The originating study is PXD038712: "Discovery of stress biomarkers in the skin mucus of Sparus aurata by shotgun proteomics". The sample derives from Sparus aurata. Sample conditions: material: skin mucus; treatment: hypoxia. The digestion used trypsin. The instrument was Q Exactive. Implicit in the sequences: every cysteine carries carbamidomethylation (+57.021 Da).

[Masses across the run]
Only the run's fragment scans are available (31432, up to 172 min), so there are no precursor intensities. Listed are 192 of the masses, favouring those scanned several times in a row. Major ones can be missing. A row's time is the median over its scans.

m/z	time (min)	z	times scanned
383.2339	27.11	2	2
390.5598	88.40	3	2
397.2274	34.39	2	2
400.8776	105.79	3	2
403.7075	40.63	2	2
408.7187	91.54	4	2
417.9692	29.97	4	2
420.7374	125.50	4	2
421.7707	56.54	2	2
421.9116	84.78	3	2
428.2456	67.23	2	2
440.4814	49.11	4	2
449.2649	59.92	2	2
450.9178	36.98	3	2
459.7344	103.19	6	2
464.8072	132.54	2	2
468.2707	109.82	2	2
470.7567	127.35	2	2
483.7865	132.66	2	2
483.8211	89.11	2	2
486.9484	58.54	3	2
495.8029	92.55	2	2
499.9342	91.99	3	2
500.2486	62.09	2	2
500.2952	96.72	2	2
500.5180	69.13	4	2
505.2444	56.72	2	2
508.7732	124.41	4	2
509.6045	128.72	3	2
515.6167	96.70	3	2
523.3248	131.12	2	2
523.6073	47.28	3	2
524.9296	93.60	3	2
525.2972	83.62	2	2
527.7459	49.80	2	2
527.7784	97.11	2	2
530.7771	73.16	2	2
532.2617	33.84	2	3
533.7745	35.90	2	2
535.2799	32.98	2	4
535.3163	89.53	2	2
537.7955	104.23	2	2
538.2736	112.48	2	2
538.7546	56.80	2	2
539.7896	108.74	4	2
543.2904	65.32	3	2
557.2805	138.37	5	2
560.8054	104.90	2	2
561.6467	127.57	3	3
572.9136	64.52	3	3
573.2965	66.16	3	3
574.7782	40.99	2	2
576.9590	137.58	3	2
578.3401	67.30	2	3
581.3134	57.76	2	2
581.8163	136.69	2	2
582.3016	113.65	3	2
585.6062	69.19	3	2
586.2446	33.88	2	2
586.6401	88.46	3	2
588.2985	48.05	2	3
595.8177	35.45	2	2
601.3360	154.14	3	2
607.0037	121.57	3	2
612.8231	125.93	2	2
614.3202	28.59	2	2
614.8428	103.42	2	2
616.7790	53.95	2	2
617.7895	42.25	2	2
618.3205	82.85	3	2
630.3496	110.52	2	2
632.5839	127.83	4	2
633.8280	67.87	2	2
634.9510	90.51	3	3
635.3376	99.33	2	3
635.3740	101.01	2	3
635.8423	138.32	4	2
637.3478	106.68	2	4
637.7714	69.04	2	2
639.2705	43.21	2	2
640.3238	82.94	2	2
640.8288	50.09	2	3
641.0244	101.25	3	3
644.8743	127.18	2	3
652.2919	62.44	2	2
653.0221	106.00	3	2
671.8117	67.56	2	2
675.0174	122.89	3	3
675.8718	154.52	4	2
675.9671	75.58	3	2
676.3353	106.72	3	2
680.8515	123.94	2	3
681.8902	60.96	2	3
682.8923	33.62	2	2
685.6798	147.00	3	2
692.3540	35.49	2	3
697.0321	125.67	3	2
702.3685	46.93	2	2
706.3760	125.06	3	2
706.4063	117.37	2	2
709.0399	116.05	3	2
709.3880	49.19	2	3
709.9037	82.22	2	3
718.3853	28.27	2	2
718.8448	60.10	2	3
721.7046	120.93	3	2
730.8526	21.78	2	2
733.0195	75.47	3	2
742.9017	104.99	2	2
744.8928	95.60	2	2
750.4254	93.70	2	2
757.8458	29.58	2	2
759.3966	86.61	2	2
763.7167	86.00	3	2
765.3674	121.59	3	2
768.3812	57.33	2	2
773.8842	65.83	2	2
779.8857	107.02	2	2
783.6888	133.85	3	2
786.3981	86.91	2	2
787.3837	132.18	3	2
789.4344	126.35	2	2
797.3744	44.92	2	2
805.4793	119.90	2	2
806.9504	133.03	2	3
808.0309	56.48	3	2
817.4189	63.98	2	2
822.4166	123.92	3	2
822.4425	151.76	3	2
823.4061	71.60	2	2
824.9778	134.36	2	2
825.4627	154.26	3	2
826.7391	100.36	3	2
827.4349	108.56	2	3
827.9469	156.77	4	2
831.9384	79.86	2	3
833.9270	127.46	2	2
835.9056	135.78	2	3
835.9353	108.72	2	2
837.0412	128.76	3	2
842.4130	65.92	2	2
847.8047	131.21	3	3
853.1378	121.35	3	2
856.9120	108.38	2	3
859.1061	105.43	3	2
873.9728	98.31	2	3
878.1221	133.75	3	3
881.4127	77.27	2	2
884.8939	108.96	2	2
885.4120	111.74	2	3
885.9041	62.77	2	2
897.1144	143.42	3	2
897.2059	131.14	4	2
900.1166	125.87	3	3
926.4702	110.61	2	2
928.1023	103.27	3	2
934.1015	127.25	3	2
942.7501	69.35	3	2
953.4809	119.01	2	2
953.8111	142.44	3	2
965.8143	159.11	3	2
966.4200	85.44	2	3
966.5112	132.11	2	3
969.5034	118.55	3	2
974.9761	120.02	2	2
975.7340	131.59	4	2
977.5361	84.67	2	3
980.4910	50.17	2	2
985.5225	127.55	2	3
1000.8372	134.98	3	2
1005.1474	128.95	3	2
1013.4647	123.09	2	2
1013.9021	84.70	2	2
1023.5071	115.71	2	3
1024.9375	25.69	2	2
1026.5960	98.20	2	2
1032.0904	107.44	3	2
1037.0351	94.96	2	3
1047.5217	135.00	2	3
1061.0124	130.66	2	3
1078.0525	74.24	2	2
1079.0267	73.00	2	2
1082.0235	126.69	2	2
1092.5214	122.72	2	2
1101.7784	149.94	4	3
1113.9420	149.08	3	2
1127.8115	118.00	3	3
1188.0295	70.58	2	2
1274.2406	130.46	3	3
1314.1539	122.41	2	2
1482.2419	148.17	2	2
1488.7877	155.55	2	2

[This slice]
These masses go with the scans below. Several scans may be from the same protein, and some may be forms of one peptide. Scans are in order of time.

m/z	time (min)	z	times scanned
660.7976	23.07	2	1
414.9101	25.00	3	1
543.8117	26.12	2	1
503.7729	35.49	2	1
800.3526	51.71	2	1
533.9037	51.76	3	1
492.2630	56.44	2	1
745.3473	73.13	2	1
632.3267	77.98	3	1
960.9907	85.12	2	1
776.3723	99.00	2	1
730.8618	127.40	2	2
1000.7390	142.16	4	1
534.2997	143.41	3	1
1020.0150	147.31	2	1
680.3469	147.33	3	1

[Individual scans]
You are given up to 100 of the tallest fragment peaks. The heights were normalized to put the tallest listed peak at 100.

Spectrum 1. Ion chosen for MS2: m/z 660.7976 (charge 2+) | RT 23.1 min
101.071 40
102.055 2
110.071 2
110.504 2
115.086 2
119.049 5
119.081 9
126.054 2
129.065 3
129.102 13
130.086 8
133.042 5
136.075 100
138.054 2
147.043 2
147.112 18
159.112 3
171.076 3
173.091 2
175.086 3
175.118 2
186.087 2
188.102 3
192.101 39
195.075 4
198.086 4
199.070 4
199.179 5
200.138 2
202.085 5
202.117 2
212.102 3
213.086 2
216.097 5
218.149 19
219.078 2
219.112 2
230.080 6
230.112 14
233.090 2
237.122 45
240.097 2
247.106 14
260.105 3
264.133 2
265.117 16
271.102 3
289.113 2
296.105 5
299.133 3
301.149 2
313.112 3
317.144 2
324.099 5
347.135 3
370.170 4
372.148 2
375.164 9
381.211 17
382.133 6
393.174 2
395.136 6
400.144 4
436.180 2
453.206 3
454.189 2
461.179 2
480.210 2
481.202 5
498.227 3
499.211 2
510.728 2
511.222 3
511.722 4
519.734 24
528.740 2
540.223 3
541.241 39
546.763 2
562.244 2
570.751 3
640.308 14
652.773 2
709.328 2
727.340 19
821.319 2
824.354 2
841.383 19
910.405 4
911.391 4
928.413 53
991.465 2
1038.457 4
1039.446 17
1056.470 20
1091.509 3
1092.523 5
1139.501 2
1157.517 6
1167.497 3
Fragment matches:
147.112	y1
218.149	y2
381.211	y3
541.241	y4
640.308	y5
727.340	y6
841.383	y7
928.413	y8
1056.470	y9
528.740	y9^2+
1157.517	y10
265.117	b2
393.174	b3
480.210	b4
129.102	y1-H2O
130.086	y1-NH3
200.138	y2-H2O
709.328	y6-H2O
824.354	y7-NH3
910.405	y8-H2O
911.391	y8-NH3
1038.457	y9-H2O
1039.446	y9-NH3
519.734	y9-H2O^2+
1139.501	y10-H2O
570.751	y10-NH3^2+
247.106	b2-H2O
375.164	b3-H2O
237.122	a2
188.102	QS-CO internal
198.086	QS-H2O internal
202.117	TQ-CO internal
212.102	TQ-H2O internal
216.097	QS internal
230.112	TQ internal
260.105	VC internal
271.102	SNS-H2O internal
289.113	SNS internal
296.105	CY-CO internal
299.133	TQS-H2O internal
301.149	NSV internal
317.144	TQS internal
324.099	CY internal
347.135	SVC internal
395.136	CYA internal
461.179	NSVC internal
101.071	immonium Q
133.042	immonium C(cam)
136.075	immonium Y
Peptide matches:
1) YTQSNSVCYAK (99%)

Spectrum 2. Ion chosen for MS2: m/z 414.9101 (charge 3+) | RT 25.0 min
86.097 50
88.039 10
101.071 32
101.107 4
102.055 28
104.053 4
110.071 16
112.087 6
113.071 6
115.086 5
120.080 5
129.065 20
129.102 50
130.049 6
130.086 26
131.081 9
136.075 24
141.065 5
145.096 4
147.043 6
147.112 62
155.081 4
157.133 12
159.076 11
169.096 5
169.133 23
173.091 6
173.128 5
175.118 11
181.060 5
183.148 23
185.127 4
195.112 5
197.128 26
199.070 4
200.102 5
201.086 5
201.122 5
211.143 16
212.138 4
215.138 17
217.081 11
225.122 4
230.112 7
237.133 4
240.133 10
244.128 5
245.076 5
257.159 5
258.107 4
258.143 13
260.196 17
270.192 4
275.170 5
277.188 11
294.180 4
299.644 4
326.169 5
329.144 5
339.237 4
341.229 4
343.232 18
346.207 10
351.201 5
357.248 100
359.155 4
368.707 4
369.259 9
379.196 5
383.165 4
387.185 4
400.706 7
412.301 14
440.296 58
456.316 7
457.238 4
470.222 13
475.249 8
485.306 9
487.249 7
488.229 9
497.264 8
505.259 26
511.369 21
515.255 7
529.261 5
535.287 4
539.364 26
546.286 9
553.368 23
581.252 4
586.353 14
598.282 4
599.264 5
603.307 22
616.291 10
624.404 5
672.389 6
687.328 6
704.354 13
Fragment matches:
147.112	y1
275.170	y2
346.207	y3
475.249	y4
546.286	y5
603.307	y6
704.354	y7
270.192	b2
369.259	b3
440.296	b4
539.364	b5
129.102	y1-H2O
130.086	y1-NH3
257.159	y2-H2O
258.143	y2-NH3
457.238	y4-H2O
529.261	y5-NH3
687.328	y7-NH3
212.138	b4-NH3^2+
412.301	a4
511.369	a5
230.112	TGA internal
258.107	GAE internal
329.144	EAQ internal
359.155	TGAE internal
86.097	immonium L/I
101.071	immonium Q
101.107	immonium K
102.055	immonium E
112.087	immonium R-NH3
Peptide matches:
1) RIVAVTGAEAQK (99%)
Likely interfering peptide: KEETQAPVPLK/3 at m/z 413.90, with y2 260.196, y3 357.248, b3 387.185, y4 456.316, b4 488.229, y5 553.368, b5 616.291, y6 624.404

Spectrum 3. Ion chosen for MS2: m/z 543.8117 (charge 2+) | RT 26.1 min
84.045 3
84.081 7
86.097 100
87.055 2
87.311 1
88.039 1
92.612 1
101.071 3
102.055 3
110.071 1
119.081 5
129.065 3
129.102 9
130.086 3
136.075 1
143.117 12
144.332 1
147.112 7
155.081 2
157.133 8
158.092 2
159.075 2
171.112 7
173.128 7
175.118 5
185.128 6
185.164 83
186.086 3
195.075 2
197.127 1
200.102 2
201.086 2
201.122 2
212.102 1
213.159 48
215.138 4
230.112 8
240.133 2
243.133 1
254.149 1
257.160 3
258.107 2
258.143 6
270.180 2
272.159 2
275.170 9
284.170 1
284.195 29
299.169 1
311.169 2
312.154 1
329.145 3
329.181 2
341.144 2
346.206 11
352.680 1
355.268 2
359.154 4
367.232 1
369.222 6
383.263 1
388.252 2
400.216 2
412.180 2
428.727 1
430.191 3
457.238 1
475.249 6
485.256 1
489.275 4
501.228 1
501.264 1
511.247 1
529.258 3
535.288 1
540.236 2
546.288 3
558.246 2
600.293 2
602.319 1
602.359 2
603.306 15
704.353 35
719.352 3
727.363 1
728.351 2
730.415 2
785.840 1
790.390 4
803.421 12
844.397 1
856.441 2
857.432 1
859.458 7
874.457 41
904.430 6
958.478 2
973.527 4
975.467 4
Against scan 2, this peptide measures about 156.10 Da lighter. Shared peaks include scan 2's y1, y2, y3, y4, y5, y6 and y7. Shifted by that mass: scan 2's b3 to 213.159 (b2 here), b4 to 284.195 (b3 here), b5 to 383.263 (b4 here).
Fragment matches:
147.112	y1
275.170	y2
346.206	y3
475.249	y4
546.288	y5
603.306	y6
704.353	y7
352.680	y7^2+
803.421	y8
874.457	y9
973.527	y10
213.159	b2
284.195	b3
383.263	b4
129.102	y1-H2O
130.086	y1-NH3
257.160	y2-H2O
258.143	y2-NH3
329.181	y3-NH3
457.238	y4-H2O
529.258	y5-NH3
856.441	y9-H2O
857.432	y9-NH3
428.727	y9-H2O^2+
185.164	a2
355.268	a4
129.065	GA internal
143.117	VA-CO internal
159.075	TG internal
171.112	VA internal
173.128	VT-CO internal
200.102	AQ internal
201.086	AE internal
201.122	VT internal
212.102	TGA-H2O internal
230.112	TGA internal
254.149	AVT-H2O internal
258.107	GAE internal
270.180	VAV internal
272.159	AVT internal
329.145	EAQ internal
359.154	TGAE internal
84.045	immonium E-H2O
84.081	immonium K-NH3
86.097	immonium L/I
101.071	immonium Q
102.055	immonium E
Peptide matches:
1) IVAVTGAEAQK (99%)

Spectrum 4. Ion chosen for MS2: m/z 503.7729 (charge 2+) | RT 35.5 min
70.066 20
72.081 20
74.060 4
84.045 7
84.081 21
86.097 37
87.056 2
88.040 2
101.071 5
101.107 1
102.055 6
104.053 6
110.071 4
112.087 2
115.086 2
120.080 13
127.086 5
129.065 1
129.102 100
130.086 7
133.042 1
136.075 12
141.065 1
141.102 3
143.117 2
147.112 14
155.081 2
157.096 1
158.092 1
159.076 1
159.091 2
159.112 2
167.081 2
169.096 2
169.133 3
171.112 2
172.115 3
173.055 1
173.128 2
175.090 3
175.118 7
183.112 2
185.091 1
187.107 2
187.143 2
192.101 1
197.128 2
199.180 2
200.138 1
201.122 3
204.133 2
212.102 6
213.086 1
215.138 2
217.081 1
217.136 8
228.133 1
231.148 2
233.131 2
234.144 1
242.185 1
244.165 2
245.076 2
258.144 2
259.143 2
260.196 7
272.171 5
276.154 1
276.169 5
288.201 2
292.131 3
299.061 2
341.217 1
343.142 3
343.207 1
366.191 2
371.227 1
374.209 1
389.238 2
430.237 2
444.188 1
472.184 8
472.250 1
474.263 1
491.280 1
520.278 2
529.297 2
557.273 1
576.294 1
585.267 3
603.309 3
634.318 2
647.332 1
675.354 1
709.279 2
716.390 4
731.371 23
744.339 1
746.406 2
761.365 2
Fragment matches:
147.112	y1
260.196	y2
389.238	y3
520.278	y4
634.318	y5
731.371	y6
366.191	y6^2+
430.237	y7^2+
276.169	b2
129.102	y1-H2O
130.086	y1-NH3
242.185	y2-H2O
371.227	y3-H2O
259.143	b2-NH3
343.142	PNM internal
472.184	PNME internal
585.267	PNMEL internal
70.066	immonium P
84.045	immonium E-H2O
84.081	immonium K-NH3
86.097	immonium L/I
87.056	immonium N
101.107	immonium K
102.055	immonium E
104.053	immonium M
120.080	immonium F
Peptide matches:
1) FKPNMELK (99%)

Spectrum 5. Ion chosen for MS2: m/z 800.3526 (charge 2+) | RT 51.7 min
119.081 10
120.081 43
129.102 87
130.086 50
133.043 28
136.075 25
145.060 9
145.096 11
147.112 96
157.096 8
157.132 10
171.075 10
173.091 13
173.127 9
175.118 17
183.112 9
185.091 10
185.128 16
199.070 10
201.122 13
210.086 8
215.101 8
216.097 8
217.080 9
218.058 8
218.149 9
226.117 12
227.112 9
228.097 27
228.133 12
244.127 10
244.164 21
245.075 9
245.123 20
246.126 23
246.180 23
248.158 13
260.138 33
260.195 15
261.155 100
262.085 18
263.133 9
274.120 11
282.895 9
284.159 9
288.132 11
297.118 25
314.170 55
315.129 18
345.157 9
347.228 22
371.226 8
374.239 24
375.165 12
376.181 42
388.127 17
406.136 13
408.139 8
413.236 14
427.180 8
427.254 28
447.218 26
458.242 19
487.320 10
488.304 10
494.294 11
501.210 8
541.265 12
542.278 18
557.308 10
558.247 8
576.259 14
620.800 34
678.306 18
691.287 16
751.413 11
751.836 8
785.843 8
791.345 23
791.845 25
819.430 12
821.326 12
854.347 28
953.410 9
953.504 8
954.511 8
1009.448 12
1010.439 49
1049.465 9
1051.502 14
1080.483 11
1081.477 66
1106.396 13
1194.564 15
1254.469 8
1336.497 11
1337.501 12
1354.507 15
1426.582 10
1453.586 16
Fragment matches:
147.112	y1
246.180	y2
347.228	y3
494.294	y4
620.800	y11^2+
678.306	y12^2+
245.075	b2
1106.396	b10
1354.507	b12
1453.586	b13
129.102	y1-H2O
130.086	y1-NH3
1336.497	b12-H2O
1337.501	b12-NH3
217.080	a2
791.345	p-H2O^2+
216.097	GTG internal
120.081	immonium F
791.845	p-H2O^2+ isotope
Peptide matches:
1) EDDGTGDRMEFTVK (90%)

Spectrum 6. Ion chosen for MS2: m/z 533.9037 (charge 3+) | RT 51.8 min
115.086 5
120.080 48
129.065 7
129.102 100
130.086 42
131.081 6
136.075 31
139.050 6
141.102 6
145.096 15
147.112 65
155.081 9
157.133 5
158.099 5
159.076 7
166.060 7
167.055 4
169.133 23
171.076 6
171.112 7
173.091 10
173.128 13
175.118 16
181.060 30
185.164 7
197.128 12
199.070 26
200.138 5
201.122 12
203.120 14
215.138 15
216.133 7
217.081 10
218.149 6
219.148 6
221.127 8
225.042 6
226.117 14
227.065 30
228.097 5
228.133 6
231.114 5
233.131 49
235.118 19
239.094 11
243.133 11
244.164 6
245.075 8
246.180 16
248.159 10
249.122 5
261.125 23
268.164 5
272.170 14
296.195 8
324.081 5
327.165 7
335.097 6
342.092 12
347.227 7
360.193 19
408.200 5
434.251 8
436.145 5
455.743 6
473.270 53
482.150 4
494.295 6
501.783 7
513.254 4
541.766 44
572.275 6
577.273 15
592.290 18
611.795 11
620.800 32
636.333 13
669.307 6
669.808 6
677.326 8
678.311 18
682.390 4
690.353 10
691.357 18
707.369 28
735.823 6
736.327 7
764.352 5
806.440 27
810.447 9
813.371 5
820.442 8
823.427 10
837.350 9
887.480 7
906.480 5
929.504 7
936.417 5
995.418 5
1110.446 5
The same neutral mass as scan 5, at another charge and at about the same time. Recurring here: that scan's b2, y1, y2, y3, y4, y11^2+ and y12^2+.
Fragment matches:
147.112	y1
246.180	y2
347.227	y3
494.295	y4
455.743	y7^2+
513.254	y8^2+
541.766	y9^2+
592.290	y10^2+
620.800	y11^2+
678.311	y12^2+
735.823	y13^2+
245.075	b2
129.102	y1-H2O
130.086	y1-NH3
611.795	y11-H2O^2+
669.307	y12-H2O^2+
227.065	b2-H2O
342.092	b3-H2O
217.081	a2
120.080	immonium F
669.808	y12-H2O^2+ isotope
736.327	y13^2+ isotope
Peptide matches:
1) EDDGTGDRMEFTVK (99%)

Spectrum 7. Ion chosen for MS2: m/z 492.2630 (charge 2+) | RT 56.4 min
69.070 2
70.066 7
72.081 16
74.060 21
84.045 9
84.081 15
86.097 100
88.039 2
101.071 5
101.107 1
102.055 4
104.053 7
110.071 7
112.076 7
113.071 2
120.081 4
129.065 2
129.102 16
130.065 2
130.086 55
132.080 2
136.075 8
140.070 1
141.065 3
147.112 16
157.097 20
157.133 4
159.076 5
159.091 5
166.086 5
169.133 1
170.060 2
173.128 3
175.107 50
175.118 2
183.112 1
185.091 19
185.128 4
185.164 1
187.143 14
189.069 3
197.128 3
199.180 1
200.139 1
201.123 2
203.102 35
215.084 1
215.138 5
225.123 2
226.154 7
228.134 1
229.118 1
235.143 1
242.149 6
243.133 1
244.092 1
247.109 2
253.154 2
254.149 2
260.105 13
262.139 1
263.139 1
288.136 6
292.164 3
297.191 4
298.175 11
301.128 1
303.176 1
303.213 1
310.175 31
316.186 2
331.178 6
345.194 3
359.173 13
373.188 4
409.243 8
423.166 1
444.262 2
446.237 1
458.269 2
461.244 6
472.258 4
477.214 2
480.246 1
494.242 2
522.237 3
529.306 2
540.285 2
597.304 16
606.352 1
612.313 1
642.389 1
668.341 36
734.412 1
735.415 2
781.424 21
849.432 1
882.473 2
Fragment matches:
147.112	y1
310.175	y2
409.243	y3
540.285	y4
597.304	y5
668.341	y6
781.424	y7
882.473	y8
203.102	b2
316.186	b3
129.102	y1-H2O
130.086	y1-NH3
292.164	y2-H2O
185.091	b2-H2O
298.175	b3-H2O
74.060	a1
175.107	a2
101.071	AG-CO internal
129.065	AG internal
157.133	IA-CO internal
185.128	IA internal
187.143	TI-CO internal
189.069	GM internal
197.128	TI-H2O internal
215.138	TI internal
235.143	VY-CO internal
242.149	IAG internal
260.105	AGM internal
263.139	VY internal
288.136	GMV internal
359.173	AGMV internal
373.188	IAGM internal
72.081	immonium V
84.081	immonium K-NH3
86.097	immonium L/I
101.107	immonium K
104.053	immonium M
136.075	immonium Y
Peptide matches:
1) TTIAGMVYK (99%)

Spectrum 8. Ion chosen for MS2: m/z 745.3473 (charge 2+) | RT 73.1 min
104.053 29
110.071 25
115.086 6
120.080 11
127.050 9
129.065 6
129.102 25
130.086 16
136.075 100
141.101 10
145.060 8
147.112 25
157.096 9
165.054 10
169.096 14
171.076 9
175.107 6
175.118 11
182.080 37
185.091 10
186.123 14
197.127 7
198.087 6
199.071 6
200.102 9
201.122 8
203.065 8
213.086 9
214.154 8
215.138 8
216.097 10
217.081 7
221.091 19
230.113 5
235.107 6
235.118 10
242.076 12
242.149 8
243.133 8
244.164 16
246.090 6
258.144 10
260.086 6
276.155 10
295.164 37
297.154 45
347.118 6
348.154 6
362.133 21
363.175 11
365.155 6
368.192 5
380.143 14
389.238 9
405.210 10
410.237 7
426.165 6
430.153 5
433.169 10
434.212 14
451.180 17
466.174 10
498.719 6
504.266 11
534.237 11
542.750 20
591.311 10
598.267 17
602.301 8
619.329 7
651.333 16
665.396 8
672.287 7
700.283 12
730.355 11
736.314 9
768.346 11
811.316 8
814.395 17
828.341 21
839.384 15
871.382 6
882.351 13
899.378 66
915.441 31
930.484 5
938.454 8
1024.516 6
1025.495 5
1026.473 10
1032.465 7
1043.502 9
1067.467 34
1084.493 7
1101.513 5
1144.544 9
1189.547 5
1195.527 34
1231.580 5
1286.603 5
Fragment matches:
182.080	y1
295.164	y2
591.311	y5
1024.516	y9
221.091	b2
466.174	b4
700.283	b6
828.341	b7
899.378	b8
498.719	b9^2+
1067.467	b10
534.237	b10^2+
1195.527	b11
598.267	b11^2+
405.210	y3-H2O
811.316	b7-NH3
882.351	b8-NH3
672.287	a6
871.382	a8
297.154	QAP internal
363.175	PHQ internal
368.192	QAPA internal
410.237	PAQL internal
434.212	PHQA internal
602.301	PHQAPA internal
104.053	immonium M
110.071	immonium H
136.075	immonium Y
Peptide matches:
1) YGMNPHQAPAQLY (99%)

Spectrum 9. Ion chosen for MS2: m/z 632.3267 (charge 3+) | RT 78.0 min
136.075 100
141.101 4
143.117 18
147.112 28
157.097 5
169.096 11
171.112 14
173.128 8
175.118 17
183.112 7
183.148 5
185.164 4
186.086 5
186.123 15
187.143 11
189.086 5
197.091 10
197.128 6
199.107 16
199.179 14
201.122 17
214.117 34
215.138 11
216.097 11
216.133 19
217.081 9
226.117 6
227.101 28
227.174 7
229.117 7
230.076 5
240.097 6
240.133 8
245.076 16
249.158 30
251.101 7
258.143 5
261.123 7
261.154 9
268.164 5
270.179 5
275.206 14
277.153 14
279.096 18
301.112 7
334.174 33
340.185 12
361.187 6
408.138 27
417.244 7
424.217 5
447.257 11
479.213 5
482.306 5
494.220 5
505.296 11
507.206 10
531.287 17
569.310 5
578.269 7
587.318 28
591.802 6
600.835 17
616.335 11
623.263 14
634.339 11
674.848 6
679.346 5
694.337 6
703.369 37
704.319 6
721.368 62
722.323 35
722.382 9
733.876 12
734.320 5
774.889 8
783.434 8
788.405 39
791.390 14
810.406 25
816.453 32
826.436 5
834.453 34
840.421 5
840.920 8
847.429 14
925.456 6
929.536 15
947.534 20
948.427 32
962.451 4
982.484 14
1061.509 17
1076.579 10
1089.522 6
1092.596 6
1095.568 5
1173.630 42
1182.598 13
Fragment matches:
147.112	y1
275.206	y2
505.296	y4
634.339	y5
721.368	y6
361.187	y6^2+
834.453	y7
947.534	y8
1076.579	y9
1173.630	y10
587.318	y10^2+
840.421	y14^2+
216.133	b2
494.220	b4
623.263	b5
948.427	b8
1061.509	b9
199.107	b2-NH3
704.319	b6-H2O
173.128	LS-CO internal
183.112	LS-H2O internal
189.086	SE-CO internal
197.128	VP internal
199.179	LL-CO internal
201.122	LS internal
217.081	SE internal
227.101	PE internal
227.174	LL internal
229.117	EV internal
240.133	EK-H2O internal
245.076	DE internal
251.101	YD-CO internal
258.143	EK internal
279.096	YD internal
340.185	PEL internal
408.138	YDE internal
507.206	YDEV internal
136.075	immonium Y
840.920	y14^2+ isotope
Peptide matches:
1) SKYDEVPELLSETEKK (99%)

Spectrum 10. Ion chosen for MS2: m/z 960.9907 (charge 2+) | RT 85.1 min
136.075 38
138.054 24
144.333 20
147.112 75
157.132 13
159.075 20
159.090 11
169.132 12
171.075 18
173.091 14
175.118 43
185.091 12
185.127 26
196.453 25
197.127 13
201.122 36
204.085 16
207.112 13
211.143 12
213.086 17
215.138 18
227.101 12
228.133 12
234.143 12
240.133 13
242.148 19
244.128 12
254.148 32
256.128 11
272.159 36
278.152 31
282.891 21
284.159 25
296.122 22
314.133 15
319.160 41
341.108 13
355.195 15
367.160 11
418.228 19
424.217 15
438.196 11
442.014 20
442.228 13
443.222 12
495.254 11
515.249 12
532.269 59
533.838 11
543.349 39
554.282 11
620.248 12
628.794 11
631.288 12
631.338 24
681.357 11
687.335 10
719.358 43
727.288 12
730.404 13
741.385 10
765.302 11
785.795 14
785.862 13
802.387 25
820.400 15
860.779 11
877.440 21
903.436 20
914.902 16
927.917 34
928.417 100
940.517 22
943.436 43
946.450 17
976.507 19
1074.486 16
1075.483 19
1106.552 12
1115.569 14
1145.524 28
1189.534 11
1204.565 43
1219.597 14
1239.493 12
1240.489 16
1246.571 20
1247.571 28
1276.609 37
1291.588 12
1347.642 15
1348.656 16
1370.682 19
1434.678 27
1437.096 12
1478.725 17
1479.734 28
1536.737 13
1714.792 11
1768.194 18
Fragment matches:
147.112	y1
319.160	y3
418.228	y4
532.269	y5
631.338	y6
730.404	y7
877.440	y8
976.507	y9
1219.597	y11
1276.609	y12
1347.642	y13
1434.678	y14
185.127	b2
272.159	b3
244.128	y2-H2O
515.249	y5-NH3
254.148	b3-H2O
1370.682	b14-H2O
157.132	a2
1348.656	y13 isotope
Peptide matches:
1) IASLTSAGNEVM(+15.99)VVNVGDK at M+1 (99%)

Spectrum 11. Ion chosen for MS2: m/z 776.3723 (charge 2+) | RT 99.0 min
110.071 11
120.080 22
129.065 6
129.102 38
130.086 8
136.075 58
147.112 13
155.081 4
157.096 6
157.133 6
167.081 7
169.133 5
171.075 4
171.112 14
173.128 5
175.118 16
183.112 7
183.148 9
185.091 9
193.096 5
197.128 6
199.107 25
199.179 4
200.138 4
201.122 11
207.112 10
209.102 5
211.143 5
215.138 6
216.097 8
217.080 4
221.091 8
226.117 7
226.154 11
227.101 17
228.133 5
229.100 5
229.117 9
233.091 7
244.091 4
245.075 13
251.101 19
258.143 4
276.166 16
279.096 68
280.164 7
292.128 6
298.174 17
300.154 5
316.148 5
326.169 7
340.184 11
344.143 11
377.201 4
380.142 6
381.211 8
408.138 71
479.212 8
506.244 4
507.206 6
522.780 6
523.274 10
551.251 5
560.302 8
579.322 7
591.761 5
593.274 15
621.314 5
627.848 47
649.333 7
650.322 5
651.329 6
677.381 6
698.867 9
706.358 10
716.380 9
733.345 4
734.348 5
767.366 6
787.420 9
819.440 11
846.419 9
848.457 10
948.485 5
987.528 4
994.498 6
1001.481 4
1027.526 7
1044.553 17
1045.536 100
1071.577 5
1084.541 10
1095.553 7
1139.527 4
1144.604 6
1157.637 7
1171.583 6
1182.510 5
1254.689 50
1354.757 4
Fragment matches:
147.112	y1
377.201	y3
506.244	y4
593.274	y5
706.358	y6
819.440	y7
948.485	y8
1045.536	y9
523.274	y9^2+
1144.604	y10
279.096	b2
408.138	b3
507.206	b4
129.102	y1-H2O
130.086	y1-NH3
258.143	y2-H2O
1027.526	y9-H2O
251.101	a2
380.142	a3
479.212	a4
767.366	p-H2O^2+
326.169	EVP internal
340.184	PEL internal
344.143	DEV internal
136.075	immonium Y
Peptide matches:
1) YDEVPELLSETEK (99%)

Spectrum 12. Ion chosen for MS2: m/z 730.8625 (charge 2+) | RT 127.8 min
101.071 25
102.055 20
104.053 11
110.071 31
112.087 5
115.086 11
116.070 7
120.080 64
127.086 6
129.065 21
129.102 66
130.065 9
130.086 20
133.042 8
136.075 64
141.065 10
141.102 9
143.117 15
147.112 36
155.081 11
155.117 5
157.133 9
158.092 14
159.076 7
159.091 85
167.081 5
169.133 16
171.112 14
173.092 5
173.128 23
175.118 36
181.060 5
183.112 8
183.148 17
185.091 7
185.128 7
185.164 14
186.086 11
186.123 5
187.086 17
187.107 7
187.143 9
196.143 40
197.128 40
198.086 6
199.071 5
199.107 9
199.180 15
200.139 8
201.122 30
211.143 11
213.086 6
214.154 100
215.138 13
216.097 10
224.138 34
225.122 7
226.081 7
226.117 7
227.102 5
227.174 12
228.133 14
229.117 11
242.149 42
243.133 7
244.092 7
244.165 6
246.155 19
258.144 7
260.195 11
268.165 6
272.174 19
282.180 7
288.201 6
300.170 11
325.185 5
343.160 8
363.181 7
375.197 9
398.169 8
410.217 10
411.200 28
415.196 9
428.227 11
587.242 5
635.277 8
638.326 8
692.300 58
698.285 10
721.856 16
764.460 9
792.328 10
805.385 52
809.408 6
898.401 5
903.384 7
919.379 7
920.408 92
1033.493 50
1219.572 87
Fragment matches:
175.118	y1
246.155	y2
375.197	y3
635.277	y5
692.300	y6
805.385	y7
920.408	y8
1033.493	y9
1219.572	y10
242.149	b2
428.227	b3
158.092	y1-NH3
903.384	y8-NH3
224.138	b2-H2O
225.122	b2-NH3
410.217	b3-H2O
411.200	b3-NH3
638.326	b5-H2O
809.408	b7-NH3
101.071	a1
214.154	a2
721.856	p-H2O^2+
143.117	LG-CO internal
171.112	LG internal
201.122	ID-CO internal
229.117	ID internal
272.174	IW-CO internal
300.170	IW internal
415.196	WID internal
102.055	immonium E
104.053	immonium M
112.087	immonium R-NH3
159.091	immonium W
Peptide matches:
1) QIWIDLGMEEAR (99%)

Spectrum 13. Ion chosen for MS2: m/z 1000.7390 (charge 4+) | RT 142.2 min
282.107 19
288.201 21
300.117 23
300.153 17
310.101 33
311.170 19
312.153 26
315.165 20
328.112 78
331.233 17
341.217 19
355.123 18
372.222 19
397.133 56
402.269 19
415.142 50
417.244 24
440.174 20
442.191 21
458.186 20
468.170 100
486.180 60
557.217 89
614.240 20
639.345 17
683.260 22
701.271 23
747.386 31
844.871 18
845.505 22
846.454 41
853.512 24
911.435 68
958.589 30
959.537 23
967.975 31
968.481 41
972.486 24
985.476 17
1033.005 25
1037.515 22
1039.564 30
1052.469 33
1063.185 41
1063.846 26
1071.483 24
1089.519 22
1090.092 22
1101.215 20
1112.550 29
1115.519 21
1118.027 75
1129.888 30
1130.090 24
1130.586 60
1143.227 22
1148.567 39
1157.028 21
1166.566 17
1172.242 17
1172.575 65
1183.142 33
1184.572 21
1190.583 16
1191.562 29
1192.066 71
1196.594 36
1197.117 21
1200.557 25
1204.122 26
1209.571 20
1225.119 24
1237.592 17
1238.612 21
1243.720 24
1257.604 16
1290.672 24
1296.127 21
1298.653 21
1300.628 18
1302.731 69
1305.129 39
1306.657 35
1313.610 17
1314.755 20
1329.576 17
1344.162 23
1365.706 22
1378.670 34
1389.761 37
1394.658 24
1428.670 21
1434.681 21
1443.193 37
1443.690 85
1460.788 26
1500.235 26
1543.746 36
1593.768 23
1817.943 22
Fragment matches:
331.233	y3
402.269	y4
747.386	y7
846.454	y8
959.537	y9
1302.731	y12
1389.761	y13
1460.788	y14
1225.119	y24^2+
1305.129	y25^2+
1378.670	y26^2+
1443.193	y27^2+
1593.768	y30^2+
1148.567	y33^3+
1172.242	y34^3+
328.112	b3
415.142	b4
486.180	b5
557.217	b6
614.240	b7
701.271	b8
1115.519	b12
1296.127	y25-H2O^2+
1434.681	y27-NH3^2+
310.101	b3-H2O
397.133	b4-H2O
468.170	b5-H2O
683.260	b8-H2O
300.117	a3
458.186	a5
442.191	PDSAA internal
1172.575	y34^3+ isotope
1443.690	y27^2+ isotope
Peptide matches:
1) DPDSAAGSLTSIEFCGGTHLQNSGHASPFVIVSEEAIAK (90%)

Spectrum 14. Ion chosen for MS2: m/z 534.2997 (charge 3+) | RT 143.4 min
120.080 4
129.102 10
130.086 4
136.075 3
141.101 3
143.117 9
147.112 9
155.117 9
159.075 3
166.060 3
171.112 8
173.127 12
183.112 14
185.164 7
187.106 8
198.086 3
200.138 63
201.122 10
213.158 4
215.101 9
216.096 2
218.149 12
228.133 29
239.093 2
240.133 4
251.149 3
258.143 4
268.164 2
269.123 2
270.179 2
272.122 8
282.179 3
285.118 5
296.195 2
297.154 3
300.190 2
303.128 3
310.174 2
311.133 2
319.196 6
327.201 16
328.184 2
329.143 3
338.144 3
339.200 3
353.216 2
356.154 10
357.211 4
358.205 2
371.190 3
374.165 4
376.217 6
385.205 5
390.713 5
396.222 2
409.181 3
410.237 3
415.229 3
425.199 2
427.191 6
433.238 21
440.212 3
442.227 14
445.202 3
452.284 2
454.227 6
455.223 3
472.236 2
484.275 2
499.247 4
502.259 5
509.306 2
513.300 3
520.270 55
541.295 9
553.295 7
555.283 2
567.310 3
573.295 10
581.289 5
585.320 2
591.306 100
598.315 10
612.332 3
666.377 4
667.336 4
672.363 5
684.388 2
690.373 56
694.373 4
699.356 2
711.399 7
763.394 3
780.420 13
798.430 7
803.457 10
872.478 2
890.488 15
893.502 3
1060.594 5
Fragment matches:
147.112	y1
218.149	y2
319.196	y3
376.217	y4
433.238	y5
520.270	y6
591.306	y7
690.373	y8
803.457	y9
890.488	y10
1060.594	y12
228.133	b2
327.201	b3
442.227	b4
541.295	b5
598.315	b6
711.399	b7
798.430	b8
129.102	y1-H2O
130.086	y1-NH3
201.122	y2-NH3
358.205	y4-H2O
415.229	y5-H2O
502.259	y6-H2O
573.295	y7-H2O
672.363	y8-H2O
872.478	y10-H2O
310.174	b3-NH3
425.199	b4-NH3
581.289	b6-NH3
694.373	b7-NH3
780.420	b8-H2O
893.502	b9-H2O
200.138	a2
513.300	a5
143.117	GL-CO internal
159.075	AS internal
171.112	GL internal
185.164	LV-CO internal
187.106	VD-CO internal
198.086	ASG-H2O internal
213.158	LV internal
215.101	VD internal
216.096	ASG internal
240.133	GLS-H2O internal
258.143	GLS internal
270.179	VGL internal
272.122	DVG internal
282.179	SLV-H2O internal
300.190	SLV internal
303.128	SGGT internal
328.184	LVD internal
357.211	VGLS internal
371.190	VDVG internal
385.205	DVGL internal
Peptide matches:
1) NLVDVGLSLVASGGTAK (99%)

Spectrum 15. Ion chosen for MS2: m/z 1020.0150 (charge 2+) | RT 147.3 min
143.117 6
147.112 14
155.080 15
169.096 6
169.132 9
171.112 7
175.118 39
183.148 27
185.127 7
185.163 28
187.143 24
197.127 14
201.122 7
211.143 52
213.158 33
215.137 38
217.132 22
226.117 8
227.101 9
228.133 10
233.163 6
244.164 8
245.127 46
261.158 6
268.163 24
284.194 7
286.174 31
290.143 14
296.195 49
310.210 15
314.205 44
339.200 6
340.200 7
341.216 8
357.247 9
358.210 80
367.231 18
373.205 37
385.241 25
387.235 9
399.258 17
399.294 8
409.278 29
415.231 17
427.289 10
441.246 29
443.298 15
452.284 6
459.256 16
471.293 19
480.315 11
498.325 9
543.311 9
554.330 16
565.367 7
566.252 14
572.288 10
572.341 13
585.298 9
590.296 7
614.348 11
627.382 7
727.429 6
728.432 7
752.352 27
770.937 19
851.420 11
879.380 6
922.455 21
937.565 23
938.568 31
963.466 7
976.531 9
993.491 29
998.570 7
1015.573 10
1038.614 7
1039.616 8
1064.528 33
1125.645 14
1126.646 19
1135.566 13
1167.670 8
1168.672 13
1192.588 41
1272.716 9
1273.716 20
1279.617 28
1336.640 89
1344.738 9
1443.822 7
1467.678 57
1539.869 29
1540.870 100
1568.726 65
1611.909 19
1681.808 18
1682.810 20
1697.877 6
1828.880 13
Fragment matches:
175.118	y1
290.143	y2
566.252	y4
752.352	y6
851.420	y7
922.455	y8
993.491	y9
1064.528	y10
1135.566	y11
1192.588	y12
1279.617	y13
1336.640	y14
1467.678	y15
1568.726	y16
1681.808	y17
1828.880	y18
963.466	y19^2+
211.143	b2
358.210	b3
471.293	b4
572.341	b5
340.200	b3-H2O
554.330	b5-H2O
183.148	a2
443.298	a4
268.163	VSV-H2O internal
286.174	VSV internal
459.256	PFLT internal
590.296	PFLTM internal
1682.810	y17 isotope
Peptide matches:
1) LPFLTMGSGAAAAVSVFEDR (99%)
Likely interfering peptide: VITIAPGLFSTPLLAGLPEK/2 at m/z 1019.10, with y1 147.112, b2 213.158, b3 314.205, y3 373.205, b4 427.289, b5 498.325, y5 543.311, y6 614.348, y7 727.429, y9 937.565, y10 1038.614, y11 1125.645, y12 1272.716, y15 1539.869

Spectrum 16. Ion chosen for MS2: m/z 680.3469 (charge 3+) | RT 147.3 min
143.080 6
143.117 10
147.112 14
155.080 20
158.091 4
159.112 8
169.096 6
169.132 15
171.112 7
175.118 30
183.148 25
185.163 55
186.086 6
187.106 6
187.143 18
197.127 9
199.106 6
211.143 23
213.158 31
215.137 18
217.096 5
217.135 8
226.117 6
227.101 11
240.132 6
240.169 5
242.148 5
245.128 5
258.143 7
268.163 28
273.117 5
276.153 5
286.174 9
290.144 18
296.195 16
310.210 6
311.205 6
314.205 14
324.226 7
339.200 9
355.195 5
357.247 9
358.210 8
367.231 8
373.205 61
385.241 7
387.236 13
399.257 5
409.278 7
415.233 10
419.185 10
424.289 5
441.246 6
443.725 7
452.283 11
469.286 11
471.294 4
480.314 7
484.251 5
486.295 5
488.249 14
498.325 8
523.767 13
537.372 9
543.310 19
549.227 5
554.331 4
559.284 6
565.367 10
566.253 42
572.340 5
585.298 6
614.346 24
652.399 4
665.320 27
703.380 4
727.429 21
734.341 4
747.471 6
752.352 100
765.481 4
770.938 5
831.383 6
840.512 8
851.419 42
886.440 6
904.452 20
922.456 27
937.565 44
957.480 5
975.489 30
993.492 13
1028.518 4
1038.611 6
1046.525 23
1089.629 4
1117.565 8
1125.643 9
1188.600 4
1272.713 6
The same neutral mass as scan 15, in a different charge state and at about the same time. Shared peaks include scan 15's b5, y1, y2, y4, y6, y7, y8 and y9.
Fragment matches:
175.118	y1
290.144	y2
419.185	y3
566.253	y4
665.320	y5
752.352	y6
851.419	y7
922.456	y8
993.492	y9
734.341	y15^2+
211.143	b2
358.210	b3
471.294	b4
572.340	b5
703.380	b6
904.452	b9
975.489	b10
1046.525	b11
1117.565	b12
1188.600	b13
158.091	y1-NH3
273.117	y2-NH3
549.227	y4-NH3
488.249	y9-H2O^2+
523.767	y10-H2O^2+
559.284	y11-H2O^2+
554.331	b5-H2O
886.440	b9-H2O
957.480	b10-H2O
1028.518	b11-H2O
183.148	a2
143.080	AA internal
143.117	AV-CO internal
159.112	VS-CO internal
169.096	VS-H2O internal
171.112	AV internal
187.106	VS internal
187.143	LT-CO internal
197.127	LT-H2O internal
215.137	LT internal
240.132	AVS-H2O internal
242.148	AAV internal
245.128	PF internal
258.143	AVS internal
268.163	VSV-H2O internal
286.174	VSV internal
Peptide matches:
1) LPFLTMGSGAAAAVSVFEDR (98%)
Likely interfering peptide: VITIAPGLFSTPLLAGLPEK/3 at m/z 679.74, with y1 147.112, b2 213.158, y2 276.153, b3 314.205, y3 373.205, b5 498.325, y5 543.310, y6 614.346, b7 652.399, y7 727.429, b8 765.481, y8 840.512, y9 937.565, y10 1038.611, y11 1125.643, y12 1272.713

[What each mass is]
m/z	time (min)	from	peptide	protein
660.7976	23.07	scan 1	YTQSNSVCYAK	ATIC
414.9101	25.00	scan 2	RIVAVTGAEAQK	AARS
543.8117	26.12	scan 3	IVAVTGAEAQK	AARS
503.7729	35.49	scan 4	FKPNMELK	PSMB10
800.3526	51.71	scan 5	EDDGTGDRMEFTVK	AARS
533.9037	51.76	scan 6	EDDGTGDRMEFTVK	AARS
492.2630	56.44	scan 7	TTIAGMVYK	PSMB10
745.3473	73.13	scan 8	YGMNPHQAPAQLY	ATIC
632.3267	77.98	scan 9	SKYDEVPELLSETEKK	ATIC
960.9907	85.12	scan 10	IASLTSAGNEVM(+15.99)VVNVGDK at M+1	ATP5F1C
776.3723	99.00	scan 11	YDEVPELLSETEK	ATIC
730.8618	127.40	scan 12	QIWIDLGMEEAR	AARS
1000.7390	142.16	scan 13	DPDSAAGSLTSIEFCGGTHLQNSGHASPFVIVSEEAIAK	AARS
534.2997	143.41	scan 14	NLVDVGLSLVASGGTAK	ATIC
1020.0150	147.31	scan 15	LPFLTMGSGAAAAVSVFEDR	PSMB10
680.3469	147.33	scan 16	LPFLTMGSGAAAAVSVFEDR	PSMB10

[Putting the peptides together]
- Scans 1, 8, 9, 11 and 14: 5 peptides of Bifunctional purine biosynthesis protein ATIC (ATIC, A0A671WYC6). These scans cover residues 23-39, 208-220, 426-436 and 509-524 of its 591 residues.
- Scans 2, 3, 5, 6, 12 and 13: 5 peptides of Alanine--tRNA ligase (AARS, A0A671VHR4). These scans cover residues 162-173, 559-572, 717-755 and 759-770 of its 974 residues.
- Scans 4, 7, 15 and 16: 3 peptides of Proteasome subunit beta (PSMB10, A0A671VLI8). These scans cover residues 49-57 and 170-197 of its 282 residues.